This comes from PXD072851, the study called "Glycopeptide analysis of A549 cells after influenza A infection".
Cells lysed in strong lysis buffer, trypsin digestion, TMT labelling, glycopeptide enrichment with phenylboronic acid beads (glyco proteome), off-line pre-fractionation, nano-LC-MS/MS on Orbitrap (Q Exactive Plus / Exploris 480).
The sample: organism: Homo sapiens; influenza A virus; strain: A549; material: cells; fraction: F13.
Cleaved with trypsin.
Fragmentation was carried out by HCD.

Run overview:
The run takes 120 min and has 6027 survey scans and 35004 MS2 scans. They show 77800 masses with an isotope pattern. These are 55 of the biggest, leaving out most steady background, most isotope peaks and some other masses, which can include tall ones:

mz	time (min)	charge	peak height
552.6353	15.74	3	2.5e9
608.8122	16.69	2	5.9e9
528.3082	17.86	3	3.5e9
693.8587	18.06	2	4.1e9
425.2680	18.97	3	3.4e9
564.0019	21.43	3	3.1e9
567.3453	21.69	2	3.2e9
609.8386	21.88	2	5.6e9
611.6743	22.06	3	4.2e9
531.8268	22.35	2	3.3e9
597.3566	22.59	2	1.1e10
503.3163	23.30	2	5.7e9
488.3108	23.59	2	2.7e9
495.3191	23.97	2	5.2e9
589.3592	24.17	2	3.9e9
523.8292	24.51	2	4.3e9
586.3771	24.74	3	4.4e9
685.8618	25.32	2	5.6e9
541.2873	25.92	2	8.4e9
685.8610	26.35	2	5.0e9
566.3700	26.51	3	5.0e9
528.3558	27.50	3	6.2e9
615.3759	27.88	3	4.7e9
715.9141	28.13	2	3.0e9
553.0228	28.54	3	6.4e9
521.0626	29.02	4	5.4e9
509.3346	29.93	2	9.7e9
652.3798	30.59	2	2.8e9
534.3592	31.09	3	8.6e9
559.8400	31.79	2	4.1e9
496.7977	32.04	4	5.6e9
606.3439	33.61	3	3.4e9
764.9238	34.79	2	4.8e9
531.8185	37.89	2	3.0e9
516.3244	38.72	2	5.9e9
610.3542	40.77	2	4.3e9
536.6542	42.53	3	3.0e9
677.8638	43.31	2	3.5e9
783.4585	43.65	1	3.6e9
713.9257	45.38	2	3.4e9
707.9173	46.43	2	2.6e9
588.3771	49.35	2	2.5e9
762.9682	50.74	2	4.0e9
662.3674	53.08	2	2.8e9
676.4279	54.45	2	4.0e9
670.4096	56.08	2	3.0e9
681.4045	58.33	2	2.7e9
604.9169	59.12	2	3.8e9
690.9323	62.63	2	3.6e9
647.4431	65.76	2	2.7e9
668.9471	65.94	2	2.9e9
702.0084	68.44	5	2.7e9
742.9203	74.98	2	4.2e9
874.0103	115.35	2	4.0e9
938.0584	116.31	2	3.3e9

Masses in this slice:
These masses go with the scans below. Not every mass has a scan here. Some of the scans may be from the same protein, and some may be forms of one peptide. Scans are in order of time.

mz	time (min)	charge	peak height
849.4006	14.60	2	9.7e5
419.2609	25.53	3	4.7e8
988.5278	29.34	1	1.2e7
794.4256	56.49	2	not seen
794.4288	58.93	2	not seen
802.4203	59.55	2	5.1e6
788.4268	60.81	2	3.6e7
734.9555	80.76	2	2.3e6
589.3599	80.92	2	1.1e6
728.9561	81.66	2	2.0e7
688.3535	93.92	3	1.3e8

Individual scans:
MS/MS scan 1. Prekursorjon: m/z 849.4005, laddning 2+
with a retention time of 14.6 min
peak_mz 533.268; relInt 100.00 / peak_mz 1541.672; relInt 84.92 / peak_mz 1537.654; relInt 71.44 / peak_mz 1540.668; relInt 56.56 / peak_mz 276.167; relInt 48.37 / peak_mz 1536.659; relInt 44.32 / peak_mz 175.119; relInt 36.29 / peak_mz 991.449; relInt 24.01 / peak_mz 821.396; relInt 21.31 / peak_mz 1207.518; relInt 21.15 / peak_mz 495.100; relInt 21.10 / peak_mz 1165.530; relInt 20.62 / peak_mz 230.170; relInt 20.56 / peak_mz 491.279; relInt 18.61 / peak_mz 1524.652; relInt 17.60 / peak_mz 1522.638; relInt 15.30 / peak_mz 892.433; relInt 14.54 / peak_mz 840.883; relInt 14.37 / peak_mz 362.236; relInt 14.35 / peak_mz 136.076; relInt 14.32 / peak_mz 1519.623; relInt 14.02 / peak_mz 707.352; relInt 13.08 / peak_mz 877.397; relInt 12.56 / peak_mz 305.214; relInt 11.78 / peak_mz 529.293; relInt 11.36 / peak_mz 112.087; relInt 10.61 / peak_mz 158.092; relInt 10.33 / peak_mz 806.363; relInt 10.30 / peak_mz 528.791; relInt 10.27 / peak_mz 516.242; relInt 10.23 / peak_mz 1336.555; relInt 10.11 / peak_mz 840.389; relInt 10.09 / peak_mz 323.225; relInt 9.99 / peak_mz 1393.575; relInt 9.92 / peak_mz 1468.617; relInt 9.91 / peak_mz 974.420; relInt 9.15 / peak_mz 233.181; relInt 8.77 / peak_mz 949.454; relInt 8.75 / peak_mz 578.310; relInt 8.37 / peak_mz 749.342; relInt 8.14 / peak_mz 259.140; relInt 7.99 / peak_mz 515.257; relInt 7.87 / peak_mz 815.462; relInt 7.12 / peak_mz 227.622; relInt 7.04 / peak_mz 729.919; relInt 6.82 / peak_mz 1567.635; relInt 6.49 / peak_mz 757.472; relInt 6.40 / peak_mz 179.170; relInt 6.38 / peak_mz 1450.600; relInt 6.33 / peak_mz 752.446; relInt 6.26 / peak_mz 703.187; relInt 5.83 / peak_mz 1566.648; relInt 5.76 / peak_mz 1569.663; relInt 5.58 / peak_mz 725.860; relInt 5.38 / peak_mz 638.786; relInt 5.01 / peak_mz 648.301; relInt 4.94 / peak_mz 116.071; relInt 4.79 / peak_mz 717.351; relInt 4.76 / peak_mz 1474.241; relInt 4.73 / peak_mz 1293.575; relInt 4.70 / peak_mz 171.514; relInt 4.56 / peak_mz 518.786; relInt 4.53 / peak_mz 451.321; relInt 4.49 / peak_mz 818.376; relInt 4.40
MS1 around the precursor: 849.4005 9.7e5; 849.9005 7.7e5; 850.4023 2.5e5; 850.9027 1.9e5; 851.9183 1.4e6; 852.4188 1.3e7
Best candidate: [+304.2071]-GESENAGTN[+0.9840]QETR 0.99
From: Serine/arginine-rich splicing factor 4 (SRSF4, Q08170)
What each peak is:
ion	m/z
y1	175.119
y2	276.167
y4	533.268
y5	648.301
y6	749.342
y7	806.363
y8	877.397
y9	991.449
y11	1207.518
y12	1336.555
b1	362.236
b2	491.279
b3	578.310
b4	707.352
b5	821.396
b6	892.433
b7	949.454
b9	1165.530
y1-NH3	158.092
y2-NH3	259.140
y4-H2O	515.257
y4-NH3	516.242
y9-NH3	974.420
precursor-H2O^2	840.389
precursor-NH3^2	840.883
imm(R-NH3)	112.087
whole tag	305.214

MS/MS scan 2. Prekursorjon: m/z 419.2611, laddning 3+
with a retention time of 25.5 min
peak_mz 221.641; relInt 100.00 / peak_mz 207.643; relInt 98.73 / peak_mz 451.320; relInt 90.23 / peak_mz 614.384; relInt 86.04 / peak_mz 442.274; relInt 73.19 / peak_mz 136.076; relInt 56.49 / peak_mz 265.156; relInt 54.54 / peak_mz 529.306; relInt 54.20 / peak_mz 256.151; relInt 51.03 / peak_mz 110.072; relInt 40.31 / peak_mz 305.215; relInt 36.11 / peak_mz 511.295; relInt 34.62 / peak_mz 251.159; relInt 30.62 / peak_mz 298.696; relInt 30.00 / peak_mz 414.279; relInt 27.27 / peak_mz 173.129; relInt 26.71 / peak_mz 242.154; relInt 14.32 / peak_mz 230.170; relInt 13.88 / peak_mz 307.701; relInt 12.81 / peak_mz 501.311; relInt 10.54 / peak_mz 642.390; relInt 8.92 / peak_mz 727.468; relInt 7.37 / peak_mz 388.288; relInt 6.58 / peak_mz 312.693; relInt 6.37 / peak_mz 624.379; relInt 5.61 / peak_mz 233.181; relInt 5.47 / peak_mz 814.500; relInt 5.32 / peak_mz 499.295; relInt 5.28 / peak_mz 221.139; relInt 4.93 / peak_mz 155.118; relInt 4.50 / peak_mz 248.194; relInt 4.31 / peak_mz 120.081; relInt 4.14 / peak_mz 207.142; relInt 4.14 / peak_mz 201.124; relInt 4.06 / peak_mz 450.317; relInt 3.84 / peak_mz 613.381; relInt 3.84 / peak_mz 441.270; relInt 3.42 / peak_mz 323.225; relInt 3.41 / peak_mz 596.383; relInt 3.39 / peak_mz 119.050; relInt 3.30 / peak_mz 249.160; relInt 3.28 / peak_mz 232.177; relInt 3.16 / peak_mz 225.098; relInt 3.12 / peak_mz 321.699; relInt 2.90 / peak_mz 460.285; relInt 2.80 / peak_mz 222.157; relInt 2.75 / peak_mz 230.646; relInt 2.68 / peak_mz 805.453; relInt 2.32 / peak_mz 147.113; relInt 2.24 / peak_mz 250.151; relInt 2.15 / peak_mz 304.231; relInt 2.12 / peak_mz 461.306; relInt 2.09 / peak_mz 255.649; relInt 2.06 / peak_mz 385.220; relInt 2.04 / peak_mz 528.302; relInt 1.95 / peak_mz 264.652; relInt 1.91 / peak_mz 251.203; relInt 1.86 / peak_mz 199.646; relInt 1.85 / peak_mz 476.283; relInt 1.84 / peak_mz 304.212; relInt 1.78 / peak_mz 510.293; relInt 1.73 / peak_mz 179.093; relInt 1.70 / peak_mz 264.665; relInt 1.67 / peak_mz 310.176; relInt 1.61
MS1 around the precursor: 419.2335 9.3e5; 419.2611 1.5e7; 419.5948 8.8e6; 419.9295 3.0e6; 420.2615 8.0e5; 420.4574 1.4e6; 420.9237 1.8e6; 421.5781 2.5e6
Best candidate: no confident match

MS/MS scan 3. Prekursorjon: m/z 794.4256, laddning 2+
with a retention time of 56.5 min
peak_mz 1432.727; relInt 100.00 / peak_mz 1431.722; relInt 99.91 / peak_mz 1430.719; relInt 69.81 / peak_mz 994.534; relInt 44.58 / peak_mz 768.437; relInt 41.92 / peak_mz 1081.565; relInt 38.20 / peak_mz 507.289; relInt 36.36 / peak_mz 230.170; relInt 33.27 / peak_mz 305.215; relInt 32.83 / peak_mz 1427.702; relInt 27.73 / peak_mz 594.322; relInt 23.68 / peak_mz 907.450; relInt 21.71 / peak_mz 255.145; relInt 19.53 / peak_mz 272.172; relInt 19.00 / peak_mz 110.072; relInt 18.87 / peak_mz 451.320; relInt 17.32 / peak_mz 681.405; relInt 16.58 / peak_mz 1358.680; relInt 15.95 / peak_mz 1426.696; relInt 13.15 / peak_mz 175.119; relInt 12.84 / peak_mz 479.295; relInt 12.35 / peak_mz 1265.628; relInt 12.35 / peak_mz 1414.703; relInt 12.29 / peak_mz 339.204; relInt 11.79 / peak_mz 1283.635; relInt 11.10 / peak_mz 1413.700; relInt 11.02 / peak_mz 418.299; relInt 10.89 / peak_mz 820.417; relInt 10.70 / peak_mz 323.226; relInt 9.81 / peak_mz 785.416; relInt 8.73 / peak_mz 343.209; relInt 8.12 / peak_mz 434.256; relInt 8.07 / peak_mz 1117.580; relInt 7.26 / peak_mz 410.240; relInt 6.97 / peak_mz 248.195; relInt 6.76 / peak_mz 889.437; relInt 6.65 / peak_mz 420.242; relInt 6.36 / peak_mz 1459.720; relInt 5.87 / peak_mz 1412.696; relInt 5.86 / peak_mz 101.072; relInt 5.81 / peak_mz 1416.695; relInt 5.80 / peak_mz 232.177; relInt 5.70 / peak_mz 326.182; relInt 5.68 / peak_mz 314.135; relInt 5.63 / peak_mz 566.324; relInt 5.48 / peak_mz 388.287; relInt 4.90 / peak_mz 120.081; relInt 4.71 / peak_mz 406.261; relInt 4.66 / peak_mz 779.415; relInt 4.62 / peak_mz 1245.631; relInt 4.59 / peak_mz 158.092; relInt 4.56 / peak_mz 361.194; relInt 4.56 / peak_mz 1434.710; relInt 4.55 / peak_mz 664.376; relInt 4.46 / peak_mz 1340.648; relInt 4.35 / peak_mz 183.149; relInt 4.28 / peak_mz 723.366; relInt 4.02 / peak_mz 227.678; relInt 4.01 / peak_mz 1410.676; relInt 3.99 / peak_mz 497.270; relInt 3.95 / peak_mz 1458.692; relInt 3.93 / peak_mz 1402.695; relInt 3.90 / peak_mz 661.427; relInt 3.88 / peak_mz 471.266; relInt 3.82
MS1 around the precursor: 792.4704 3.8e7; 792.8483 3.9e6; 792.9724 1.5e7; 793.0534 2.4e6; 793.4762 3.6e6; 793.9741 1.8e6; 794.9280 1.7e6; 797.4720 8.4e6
Best candidate: [+304.2071]-W[+15.9949]SPESPLQAPR 0.90
From: Procollagen galactosyltransferase 1 (COLGALT1, Q8NBJ5)
What each peak is:
ion	m/z
y1	175.119
y2	272.172
y3	343.209
y4	471.266
y6	681.405
y7	768.437
y9	994.534
y10	1081.565
b1	507.289
b2	594.322
b4	820.417
b5	907.450
b7	1117.580
y1-NH3	158.092
y2-NH3	255.145
y3-NH3	326.182
y6-NH3	664.376
b5-H2O	889.437
a1	479.295
a2	566.324
precursor-H2O^2	785.416
SPE internal	314.135
PLQ internal	339.204
PLQA internal	410.240
imm(Q)	101.072
whole tag	305.215

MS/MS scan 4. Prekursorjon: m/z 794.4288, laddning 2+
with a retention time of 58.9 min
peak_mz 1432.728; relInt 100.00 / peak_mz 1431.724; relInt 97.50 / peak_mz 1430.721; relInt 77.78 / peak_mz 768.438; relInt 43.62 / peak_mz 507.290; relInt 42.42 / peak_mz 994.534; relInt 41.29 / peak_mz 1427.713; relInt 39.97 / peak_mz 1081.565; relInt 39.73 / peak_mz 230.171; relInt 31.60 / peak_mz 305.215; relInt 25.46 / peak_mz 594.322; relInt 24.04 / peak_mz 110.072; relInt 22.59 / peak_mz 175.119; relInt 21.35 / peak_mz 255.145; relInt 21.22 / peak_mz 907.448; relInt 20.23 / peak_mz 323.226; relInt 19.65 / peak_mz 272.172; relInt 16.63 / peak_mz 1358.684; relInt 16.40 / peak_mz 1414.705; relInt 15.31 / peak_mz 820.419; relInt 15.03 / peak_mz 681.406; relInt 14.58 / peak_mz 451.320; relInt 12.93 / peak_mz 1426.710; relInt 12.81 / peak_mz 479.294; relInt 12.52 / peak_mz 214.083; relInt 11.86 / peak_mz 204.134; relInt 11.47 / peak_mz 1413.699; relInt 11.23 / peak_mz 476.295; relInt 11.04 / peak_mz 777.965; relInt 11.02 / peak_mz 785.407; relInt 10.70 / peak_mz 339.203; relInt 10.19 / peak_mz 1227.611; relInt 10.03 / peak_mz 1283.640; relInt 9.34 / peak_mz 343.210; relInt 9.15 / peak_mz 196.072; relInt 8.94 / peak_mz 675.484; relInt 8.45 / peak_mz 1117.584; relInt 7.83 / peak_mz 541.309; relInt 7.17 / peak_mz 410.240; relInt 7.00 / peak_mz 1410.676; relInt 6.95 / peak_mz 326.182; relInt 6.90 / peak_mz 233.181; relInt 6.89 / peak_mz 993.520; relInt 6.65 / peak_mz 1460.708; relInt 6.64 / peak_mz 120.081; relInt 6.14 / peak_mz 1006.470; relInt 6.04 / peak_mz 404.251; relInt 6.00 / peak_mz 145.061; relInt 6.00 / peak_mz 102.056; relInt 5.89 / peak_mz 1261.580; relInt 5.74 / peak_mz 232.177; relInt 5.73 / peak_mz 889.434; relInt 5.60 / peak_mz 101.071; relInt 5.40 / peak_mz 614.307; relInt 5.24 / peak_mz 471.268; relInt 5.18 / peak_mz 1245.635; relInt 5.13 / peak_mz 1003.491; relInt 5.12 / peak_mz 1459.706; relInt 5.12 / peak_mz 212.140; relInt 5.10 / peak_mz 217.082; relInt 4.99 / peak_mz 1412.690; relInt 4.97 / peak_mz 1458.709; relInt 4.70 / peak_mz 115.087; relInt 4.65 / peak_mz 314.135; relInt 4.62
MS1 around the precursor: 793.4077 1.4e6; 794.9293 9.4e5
Same precursor as scan 3, but 2 min later. The peaks in common include that scan's y1, y2, y3, y4, y6, y7, y9 and y10.
Best candidate: [+304.2071]-W[+15.9949]SPESPLQAPR 0.90
From: Procollagen galactosyltransferase 1 (COLGALT1, Q8NBJ5)
What each peak is:
ion	m/z
y1	175.119
y2	272.172
y3	343.210
y4	471.268
y6	681.406
y7	768.438
y9	994.534
y10	1081.565
b1	507.290
b2	594.322
b4	820.419
b5	907.448
b7	1117.584
b8	1245.635
y2-NH3	255.145
y3-NH3	326.182
b5-H2O	889.434
a1	479.294
SPE internal	314.135
PLQ internal	339.203
PLQA internal	410.240
imm(Q)	101.071
imm(E)	102.056
whole tag	305.215

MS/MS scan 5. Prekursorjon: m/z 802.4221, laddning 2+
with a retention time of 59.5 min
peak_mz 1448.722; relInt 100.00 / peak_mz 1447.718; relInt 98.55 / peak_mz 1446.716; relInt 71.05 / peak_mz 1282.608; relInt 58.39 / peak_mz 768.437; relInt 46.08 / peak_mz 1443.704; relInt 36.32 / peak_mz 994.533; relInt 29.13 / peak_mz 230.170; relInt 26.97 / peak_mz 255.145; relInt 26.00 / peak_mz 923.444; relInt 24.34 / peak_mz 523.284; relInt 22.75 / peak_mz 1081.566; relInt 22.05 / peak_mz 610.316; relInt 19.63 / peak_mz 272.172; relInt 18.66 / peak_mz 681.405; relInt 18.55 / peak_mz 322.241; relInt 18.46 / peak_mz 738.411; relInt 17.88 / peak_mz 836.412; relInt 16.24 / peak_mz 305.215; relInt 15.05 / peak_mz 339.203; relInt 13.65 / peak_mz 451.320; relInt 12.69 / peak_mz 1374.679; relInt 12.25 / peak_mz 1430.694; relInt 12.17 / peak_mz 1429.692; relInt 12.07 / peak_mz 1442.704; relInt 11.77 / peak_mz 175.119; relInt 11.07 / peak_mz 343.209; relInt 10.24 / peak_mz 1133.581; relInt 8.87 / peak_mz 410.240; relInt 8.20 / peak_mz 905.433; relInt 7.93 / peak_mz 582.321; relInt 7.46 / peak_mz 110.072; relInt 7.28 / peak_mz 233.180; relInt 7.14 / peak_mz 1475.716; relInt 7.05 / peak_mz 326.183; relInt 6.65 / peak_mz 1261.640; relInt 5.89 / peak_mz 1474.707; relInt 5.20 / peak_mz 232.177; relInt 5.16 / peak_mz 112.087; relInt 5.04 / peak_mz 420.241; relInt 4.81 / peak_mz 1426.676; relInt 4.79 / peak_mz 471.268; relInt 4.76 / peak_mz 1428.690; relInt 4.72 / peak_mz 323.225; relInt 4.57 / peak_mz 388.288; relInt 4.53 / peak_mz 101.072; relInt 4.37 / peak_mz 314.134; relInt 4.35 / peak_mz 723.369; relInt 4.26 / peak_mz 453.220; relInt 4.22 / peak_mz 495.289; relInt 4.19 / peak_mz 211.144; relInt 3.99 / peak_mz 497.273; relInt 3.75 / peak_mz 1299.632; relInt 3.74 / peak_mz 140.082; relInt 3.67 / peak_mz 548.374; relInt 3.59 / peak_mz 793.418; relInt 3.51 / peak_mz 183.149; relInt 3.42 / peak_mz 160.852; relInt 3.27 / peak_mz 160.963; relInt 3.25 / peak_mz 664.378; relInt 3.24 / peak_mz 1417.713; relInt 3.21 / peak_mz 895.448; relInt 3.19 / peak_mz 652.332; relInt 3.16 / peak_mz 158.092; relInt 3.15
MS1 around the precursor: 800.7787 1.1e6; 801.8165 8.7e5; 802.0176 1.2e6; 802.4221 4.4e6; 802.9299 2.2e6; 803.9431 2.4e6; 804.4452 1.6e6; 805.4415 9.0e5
Relative to scan 4, the neutral mass is about 15.99 Da heavier. Recurring here: scan 4's y1, y2, y3, y4, y6, y7, y9 and y10. Shifted by that mass: that scan's b1 to 523.284, b2 to 610.316, b4 to 836.412, b5 to 923.444, b7 to 1133.581.
Best candidate: [+304.2071]-W[+31.9898]SPESPLQAPR 0.90
From: Procollagen galactosyltransferase 1 (COLGALT1, Q8NBJ5)
What each peak is:
ion	m/z
y1	175.119
y2	272.172
y3	343.209
y4	471.268
y6	681.405
y7	768.437
y9	994.533
y10	1081.566
b1	523.284
b2	610.316
b4	836.412
b5	923.444
b7	1133.581
b8	1261.640
y1-NH3	158.092
y2-NH3	255.145
y3-NH3	326.183
y6-NH3	664.378
b5-H2O	905.433
a1	495.289
a2	582.321
a5	895.448
precursor-H2O^2	793.418
SPE internal	314.134
PLQ internal	339.203
PLQA internal	410.240
PESPLQ internal	652.332
imm(Q)	101.072
imm(R-NH3)	112.087
whole tag	305.215

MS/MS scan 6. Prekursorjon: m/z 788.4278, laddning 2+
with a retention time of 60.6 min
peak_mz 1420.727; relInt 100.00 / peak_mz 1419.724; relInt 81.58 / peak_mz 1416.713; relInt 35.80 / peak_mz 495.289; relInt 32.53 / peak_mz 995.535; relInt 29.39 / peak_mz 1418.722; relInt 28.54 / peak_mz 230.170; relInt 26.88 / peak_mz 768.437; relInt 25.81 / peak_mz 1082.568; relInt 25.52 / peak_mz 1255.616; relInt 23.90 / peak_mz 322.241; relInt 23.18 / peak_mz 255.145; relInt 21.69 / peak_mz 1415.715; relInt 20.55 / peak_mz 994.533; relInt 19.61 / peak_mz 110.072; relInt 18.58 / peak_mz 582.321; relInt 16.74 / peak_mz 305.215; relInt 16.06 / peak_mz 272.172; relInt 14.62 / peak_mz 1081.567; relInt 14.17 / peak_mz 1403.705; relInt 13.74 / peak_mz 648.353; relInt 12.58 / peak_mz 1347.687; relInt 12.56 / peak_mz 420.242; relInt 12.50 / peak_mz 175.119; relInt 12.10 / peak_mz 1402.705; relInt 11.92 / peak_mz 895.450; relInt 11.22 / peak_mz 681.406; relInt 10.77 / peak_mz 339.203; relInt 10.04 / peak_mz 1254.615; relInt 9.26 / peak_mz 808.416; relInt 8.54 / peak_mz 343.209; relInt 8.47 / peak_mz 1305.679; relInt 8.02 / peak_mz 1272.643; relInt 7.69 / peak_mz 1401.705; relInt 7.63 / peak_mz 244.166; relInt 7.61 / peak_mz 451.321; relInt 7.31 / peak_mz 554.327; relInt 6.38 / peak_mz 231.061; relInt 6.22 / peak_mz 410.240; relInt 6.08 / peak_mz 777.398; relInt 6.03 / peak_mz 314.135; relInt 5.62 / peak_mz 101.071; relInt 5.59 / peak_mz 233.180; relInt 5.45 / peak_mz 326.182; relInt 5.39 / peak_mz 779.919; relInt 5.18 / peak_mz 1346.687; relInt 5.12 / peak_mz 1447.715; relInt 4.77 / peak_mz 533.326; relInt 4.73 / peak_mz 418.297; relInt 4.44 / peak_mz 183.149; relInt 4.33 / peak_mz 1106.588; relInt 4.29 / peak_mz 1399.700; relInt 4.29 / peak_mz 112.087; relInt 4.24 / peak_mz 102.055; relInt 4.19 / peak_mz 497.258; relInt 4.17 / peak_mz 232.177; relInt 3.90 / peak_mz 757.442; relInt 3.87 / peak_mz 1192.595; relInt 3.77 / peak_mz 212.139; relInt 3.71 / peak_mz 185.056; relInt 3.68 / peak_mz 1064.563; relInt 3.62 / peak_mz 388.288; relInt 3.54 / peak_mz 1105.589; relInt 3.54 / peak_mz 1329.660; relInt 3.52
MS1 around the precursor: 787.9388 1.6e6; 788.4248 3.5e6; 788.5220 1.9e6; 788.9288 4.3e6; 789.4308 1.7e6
Compared with scan 3, the neutral mass is about 12.00 Da lighter. Shared peaks include that scan's y1, y2, y3, y6, y7, y9 and y10. Moved by the same mass: that scan's b1 to 495.289, b2 to 582.321, b4 to 808.416, b5 to 895.450, b7 to 1105.589.
Best candidate: [+304.2071]-W[+3.9949]SPESPLQAPR 0.90
From: Procollagen galactosyltransferase 1 (COLGALT1, Q8NBJ5)
What each peak is:
ion	m/z
y1	175.119
y2	272.172
y3	343.209
y6	681.406
y7	768.437
y9	994.533
y10	1081.567
b1	495.289
b2	582.321
b4	808.416
b5	895.450
b7	1105.589
y2-NH3	255.145
y3-NH3	326.182
a2	554.327
precursor-NH3^2	779.919
SPE internal	314.135
PLQ internal	339.203
PLQA internal	410.240
imm(Q)	101.071
imm(E)	102.055
imm(R-NH3)	112.087
whole tag	305.215
b7 13C	1106.588

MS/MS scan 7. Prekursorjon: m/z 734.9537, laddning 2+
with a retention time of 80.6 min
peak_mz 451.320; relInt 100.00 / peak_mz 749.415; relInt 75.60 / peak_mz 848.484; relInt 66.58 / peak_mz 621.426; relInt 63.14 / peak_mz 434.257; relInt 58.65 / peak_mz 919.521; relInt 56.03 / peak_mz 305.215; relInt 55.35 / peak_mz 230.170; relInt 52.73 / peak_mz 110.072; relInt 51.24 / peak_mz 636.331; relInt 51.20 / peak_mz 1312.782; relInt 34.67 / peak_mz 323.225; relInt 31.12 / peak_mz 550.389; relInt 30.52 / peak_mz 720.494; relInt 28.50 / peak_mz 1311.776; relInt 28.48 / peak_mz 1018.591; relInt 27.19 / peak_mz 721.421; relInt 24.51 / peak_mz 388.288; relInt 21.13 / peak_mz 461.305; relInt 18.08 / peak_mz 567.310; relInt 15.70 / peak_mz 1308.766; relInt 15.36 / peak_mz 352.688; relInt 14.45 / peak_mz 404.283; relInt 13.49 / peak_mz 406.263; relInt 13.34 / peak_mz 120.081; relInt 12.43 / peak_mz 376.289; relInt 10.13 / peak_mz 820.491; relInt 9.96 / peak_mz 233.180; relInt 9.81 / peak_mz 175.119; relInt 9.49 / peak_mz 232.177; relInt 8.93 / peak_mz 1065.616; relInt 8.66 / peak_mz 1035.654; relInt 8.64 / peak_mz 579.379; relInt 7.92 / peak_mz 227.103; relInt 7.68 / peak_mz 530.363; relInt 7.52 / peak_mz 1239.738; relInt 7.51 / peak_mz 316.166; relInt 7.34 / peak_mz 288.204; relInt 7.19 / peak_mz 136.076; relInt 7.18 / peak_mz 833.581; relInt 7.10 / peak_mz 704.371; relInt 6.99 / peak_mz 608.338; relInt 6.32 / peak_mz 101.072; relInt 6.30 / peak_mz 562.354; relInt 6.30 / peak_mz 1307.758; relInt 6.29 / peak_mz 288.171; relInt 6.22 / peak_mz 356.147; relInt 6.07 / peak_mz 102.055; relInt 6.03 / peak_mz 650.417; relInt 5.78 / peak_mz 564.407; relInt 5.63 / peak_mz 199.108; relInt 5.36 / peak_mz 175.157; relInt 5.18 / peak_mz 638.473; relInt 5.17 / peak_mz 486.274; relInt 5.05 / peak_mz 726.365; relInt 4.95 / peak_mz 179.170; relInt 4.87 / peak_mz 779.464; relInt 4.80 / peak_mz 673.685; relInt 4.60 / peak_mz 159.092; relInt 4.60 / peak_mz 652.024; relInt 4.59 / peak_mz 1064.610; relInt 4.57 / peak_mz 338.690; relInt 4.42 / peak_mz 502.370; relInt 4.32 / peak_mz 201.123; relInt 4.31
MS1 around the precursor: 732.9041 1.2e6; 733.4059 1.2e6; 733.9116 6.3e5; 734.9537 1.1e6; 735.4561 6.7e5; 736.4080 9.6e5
Best candidate: [+304.2071]-EW[+15.9949]LVAVK[+304.2071] 0.90
From: Procollagen galactosyltransferase 1 (COLGALT1, Q8NBJ5)
What each peak is:
ion	m/z
y1	451.320
y2	550.389
y3	621.426
y4	720.494
y5	833.581
y6	1035.654
b1	434.257
b2	636.331
b3	749.415
b4	848.484
b5	919.521
b6	1018.591
a1	406.263
a2	608.338
a3	721.421
a4	820.491
W[+15.9949]L-CO internal	288.171
W[+15.9949]L internal	316.166
W[+15.9949]LVA internal	486.274
imm(E)	102.055
imm(W)	159.092
whole tag	305.215

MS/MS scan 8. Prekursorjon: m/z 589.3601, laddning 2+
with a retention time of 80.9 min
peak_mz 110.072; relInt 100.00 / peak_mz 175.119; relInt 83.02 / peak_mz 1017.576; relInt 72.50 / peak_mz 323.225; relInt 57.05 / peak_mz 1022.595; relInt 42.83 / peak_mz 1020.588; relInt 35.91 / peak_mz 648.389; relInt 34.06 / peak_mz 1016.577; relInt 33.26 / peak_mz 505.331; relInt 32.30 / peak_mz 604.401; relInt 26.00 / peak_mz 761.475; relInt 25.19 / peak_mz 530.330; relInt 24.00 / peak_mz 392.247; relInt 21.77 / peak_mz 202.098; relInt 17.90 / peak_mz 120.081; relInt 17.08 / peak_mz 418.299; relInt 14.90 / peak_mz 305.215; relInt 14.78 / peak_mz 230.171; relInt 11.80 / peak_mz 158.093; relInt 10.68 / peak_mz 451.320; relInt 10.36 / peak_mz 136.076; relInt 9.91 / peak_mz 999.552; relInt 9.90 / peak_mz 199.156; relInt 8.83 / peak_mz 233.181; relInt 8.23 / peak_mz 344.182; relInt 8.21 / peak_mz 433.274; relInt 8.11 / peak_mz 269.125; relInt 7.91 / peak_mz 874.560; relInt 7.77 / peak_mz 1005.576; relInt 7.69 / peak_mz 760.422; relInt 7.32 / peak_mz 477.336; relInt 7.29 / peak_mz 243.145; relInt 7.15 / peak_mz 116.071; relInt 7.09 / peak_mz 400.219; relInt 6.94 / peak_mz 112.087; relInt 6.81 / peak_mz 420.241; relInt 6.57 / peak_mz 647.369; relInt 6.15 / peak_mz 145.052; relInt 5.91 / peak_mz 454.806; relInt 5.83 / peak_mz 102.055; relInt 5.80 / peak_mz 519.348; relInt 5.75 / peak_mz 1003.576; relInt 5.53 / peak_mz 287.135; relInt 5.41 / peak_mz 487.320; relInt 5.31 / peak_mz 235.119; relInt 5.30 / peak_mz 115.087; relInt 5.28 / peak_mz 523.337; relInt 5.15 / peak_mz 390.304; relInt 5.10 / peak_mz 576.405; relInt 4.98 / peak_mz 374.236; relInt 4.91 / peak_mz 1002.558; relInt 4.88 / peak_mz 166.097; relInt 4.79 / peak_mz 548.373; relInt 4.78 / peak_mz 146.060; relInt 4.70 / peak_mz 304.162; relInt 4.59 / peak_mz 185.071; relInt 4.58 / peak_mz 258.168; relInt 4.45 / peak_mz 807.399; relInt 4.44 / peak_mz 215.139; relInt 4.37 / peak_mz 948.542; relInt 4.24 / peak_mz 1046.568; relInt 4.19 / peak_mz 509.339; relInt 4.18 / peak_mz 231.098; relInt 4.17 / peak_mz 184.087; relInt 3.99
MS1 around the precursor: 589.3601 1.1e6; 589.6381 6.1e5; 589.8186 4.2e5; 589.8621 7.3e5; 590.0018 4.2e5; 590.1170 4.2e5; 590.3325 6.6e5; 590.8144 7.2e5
Best candidate: [+304.2071]-LTELLER 0.50; [+304.2071]-ITEILER 0.50
From: Non-receptor tyrosine-protein kinase TYK2 (TYK2, P29597) (or a close relative)
What each peak is, taking the likeliest candidate:
ion	m/z
y1	175.119
y2	304.162
y4	530.330
y6	760.422
b1	418.299
b2	519.348
b3	648.389
b4	761.475
b5	874.560
y1-NH3	158.093
y2-NH3	287.135
y3-NH3	400.219
a1	390.304
TEL internal	344.182
imm(E)	102.055
imm(R-NH3)	112.087
whole tag	305.215

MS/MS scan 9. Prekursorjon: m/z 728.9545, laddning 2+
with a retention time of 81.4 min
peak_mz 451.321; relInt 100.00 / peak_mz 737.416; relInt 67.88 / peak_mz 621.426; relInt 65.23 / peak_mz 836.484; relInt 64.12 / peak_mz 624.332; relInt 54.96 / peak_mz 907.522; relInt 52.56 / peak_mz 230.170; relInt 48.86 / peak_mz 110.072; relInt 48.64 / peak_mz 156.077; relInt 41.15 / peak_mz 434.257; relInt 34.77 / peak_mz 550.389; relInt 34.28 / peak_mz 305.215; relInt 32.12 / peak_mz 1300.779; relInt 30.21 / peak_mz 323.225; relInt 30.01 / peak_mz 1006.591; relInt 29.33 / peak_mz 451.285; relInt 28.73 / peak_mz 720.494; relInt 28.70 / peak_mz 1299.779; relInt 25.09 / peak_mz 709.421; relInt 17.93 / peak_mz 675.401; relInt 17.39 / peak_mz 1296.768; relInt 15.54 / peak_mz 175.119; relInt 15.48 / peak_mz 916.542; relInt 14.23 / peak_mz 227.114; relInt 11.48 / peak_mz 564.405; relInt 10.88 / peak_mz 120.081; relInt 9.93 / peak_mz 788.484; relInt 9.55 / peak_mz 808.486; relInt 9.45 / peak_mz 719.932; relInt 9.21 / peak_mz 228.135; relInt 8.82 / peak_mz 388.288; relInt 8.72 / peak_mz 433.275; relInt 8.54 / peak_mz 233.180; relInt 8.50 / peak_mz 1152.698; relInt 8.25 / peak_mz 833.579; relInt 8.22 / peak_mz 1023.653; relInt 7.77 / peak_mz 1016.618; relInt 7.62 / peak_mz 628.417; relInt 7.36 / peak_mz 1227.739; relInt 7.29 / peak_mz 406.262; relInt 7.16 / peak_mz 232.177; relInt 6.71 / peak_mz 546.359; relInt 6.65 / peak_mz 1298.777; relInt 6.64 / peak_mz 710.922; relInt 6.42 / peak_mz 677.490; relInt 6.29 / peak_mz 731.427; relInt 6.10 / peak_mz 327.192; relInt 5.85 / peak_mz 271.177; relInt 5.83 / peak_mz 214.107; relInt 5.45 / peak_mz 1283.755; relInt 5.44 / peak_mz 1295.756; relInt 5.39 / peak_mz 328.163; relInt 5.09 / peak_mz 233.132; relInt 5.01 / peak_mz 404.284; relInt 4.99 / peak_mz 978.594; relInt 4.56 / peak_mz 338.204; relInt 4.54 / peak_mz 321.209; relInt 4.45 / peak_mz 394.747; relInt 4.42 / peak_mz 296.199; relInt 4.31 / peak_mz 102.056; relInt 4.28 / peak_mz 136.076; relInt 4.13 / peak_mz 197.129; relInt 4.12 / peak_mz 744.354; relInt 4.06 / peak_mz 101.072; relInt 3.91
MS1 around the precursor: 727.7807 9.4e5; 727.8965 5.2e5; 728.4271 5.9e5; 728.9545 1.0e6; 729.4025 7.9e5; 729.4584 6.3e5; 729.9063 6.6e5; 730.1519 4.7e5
Against scan 7, the neutral mass is about 12.00 Da lighter. Shared peaks include that scan's b1, y1, y2, y3, y4 and y5. Moved by the same mass: that scan's b2 to 624.332, b3 to 737.416, b4 to 836.484, b5 to 907.522, b6 to 1006.591.
Best candidate: [+304.2071]-EW[+3.9949]LVAVK[+304.2071] 0.90
From: Procollagen galactosyltransferase 1 (COLGALT1, Q8NBJ5)
What each peak is:
ion	m/z
y1	451.321
y2	550.389
y3	621.426
y4	720.494
y5	833.579
y6	1023.653
b1	434.257
b2	624.332
b3	737.416
b4	836.484
b5	907.522
b6	1006.591
a1	406.262
a3	709.421
a4	808.486
a6	978.594
imm(E)	102.056
whole tag	305.215

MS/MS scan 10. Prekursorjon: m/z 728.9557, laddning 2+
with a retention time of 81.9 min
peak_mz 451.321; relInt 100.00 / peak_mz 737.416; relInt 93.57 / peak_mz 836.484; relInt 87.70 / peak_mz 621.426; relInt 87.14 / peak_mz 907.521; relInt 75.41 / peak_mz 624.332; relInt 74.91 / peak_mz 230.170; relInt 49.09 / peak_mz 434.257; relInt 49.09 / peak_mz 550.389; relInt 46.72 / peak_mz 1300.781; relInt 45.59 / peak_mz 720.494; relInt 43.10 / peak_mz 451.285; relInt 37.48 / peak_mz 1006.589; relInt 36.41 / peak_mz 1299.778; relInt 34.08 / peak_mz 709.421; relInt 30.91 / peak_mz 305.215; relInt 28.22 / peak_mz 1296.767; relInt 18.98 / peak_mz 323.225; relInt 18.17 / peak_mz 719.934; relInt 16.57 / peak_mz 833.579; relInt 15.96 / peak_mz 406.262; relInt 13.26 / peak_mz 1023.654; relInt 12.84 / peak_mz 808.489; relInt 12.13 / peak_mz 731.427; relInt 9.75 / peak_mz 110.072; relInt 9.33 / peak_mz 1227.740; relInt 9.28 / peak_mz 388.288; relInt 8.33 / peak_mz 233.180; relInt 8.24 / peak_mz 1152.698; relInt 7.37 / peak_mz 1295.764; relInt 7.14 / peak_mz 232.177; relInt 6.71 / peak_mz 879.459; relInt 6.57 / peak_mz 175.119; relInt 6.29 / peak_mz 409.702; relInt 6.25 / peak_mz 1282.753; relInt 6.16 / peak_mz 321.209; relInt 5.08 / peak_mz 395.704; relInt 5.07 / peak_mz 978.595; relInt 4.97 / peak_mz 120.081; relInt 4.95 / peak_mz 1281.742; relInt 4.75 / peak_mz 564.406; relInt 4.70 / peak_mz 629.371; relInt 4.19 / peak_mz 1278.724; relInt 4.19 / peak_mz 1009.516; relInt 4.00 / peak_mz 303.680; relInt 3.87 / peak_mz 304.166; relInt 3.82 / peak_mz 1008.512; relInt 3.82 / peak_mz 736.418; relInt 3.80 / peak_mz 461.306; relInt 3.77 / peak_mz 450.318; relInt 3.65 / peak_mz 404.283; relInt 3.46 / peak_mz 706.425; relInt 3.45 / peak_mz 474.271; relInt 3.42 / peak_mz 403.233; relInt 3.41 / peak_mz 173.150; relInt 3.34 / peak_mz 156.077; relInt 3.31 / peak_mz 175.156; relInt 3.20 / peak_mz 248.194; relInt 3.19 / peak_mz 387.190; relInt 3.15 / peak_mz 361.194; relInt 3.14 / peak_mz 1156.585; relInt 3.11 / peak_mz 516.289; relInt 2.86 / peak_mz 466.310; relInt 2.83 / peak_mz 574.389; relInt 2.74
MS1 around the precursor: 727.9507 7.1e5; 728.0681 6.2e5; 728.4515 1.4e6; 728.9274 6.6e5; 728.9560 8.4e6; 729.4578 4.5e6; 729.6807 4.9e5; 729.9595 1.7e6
The same precursor as scan 9. Shared peaks include that scan's b5, b6, y1, y2, y3, y4, y5 and y6.
Best candidate: [+304.2071]-EW[+3.9949]LVAVK[+304.2071] 0.90
From: Procollagen galactosyltransferase 1 (COLGALT1, Q8NBJ5)
What each peak is:
ion	m/z
y1	451.321
y2	550.389
y3	621.426
y4	720.494
y5	833.579
y6	1023.654
b1	434.257
b2	624.332
b3	737.416
b4	836.484
b5	907.521
b6	1006.589
a1	406.262
a3	709.421
a4	808.489
a6	978.595
W[+3.9949]L internal	304.166
W[+3.9949]LV internal	403.233
W[+3.9949]LVA internal	474.271
whole tag	305.215

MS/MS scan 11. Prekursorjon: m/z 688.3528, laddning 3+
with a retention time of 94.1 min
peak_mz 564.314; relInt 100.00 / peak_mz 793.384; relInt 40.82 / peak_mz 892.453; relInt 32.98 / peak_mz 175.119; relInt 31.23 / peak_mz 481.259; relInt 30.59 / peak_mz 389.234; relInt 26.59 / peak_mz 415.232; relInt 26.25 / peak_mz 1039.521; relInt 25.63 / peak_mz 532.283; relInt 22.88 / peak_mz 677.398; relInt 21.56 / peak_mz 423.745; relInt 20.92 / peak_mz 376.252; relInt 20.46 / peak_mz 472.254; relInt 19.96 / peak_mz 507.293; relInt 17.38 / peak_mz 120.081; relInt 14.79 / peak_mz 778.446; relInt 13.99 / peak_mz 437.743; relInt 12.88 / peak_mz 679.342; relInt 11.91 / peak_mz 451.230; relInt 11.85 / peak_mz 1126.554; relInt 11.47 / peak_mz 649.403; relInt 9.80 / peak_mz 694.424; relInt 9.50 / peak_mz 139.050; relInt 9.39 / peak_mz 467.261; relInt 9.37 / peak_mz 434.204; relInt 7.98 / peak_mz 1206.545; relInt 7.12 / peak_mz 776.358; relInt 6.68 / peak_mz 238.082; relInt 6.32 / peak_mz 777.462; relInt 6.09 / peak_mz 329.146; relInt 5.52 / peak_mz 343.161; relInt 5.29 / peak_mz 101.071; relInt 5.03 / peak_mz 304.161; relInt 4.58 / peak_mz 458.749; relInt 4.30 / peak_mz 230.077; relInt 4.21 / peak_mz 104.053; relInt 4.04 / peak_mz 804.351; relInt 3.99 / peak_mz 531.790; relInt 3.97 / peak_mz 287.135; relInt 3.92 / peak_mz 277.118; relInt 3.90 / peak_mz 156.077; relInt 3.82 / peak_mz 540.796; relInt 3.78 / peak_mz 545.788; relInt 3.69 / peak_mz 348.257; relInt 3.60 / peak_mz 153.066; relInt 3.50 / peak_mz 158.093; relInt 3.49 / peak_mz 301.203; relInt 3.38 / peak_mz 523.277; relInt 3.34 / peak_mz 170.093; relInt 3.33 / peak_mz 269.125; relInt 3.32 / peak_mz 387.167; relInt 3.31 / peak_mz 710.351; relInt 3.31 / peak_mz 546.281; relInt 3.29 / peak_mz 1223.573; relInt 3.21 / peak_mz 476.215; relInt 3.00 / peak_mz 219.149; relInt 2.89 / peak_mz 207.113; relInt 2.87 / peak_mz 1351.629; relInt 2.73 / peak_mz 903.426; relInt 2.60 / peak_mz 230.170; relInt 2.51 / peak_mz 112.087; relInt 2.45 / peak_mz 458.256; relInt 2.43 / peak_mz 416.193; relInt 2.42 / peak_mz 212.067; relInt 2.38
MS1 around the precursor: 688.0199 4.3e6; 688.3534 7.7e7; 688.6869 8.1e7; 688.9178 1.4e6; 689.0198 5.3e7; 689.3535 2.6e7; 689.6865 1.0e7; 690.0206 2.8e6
Best candidate: unassigned

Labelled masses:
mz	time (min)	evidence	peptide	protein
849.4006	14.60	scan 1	[+304.2071]-GESENAGTN[+0.9840]QETR	SRSF4
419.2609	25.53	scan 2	unassigned	-
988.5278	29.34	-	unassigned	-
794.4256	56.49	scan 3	[+304.2071]-W[+15.9949]SPESPLQAPR	COLGALT1
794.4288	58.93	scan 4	[+304.2071]-W[+15.9949]SPESPLQAPR	COLGALT1
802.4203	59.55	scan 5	[+304.2071]-W[+31.9898]SPESPLQAPR	COLGALT1
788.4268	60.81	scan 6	[+304.2071]-W[+3.9949]SPESPLQAPR	COLGALT1
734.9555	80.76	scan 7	[+304.2071]-EW[+15.9949]LVAVK[+304.2071]	COLGALT1
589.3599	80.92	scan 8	[+304.2071]-LTELLER (I or L uncertain)	TYK2 (or a close relative)
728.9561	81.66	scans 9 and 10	[+304.2071]-EW[+3.9949]LVAVK[+304.2071]	COLGALT1
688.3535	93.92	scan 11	unassigned	-

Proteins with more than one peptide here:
- Scans 3, 4, 5, 6, 7, 9 and 10: 2 peptides of Procollagen galactosyltransferase 1 (COLGALT1, Q8NBJ5). These scans cover residues 43-53 and 103-109 of its 622 residues.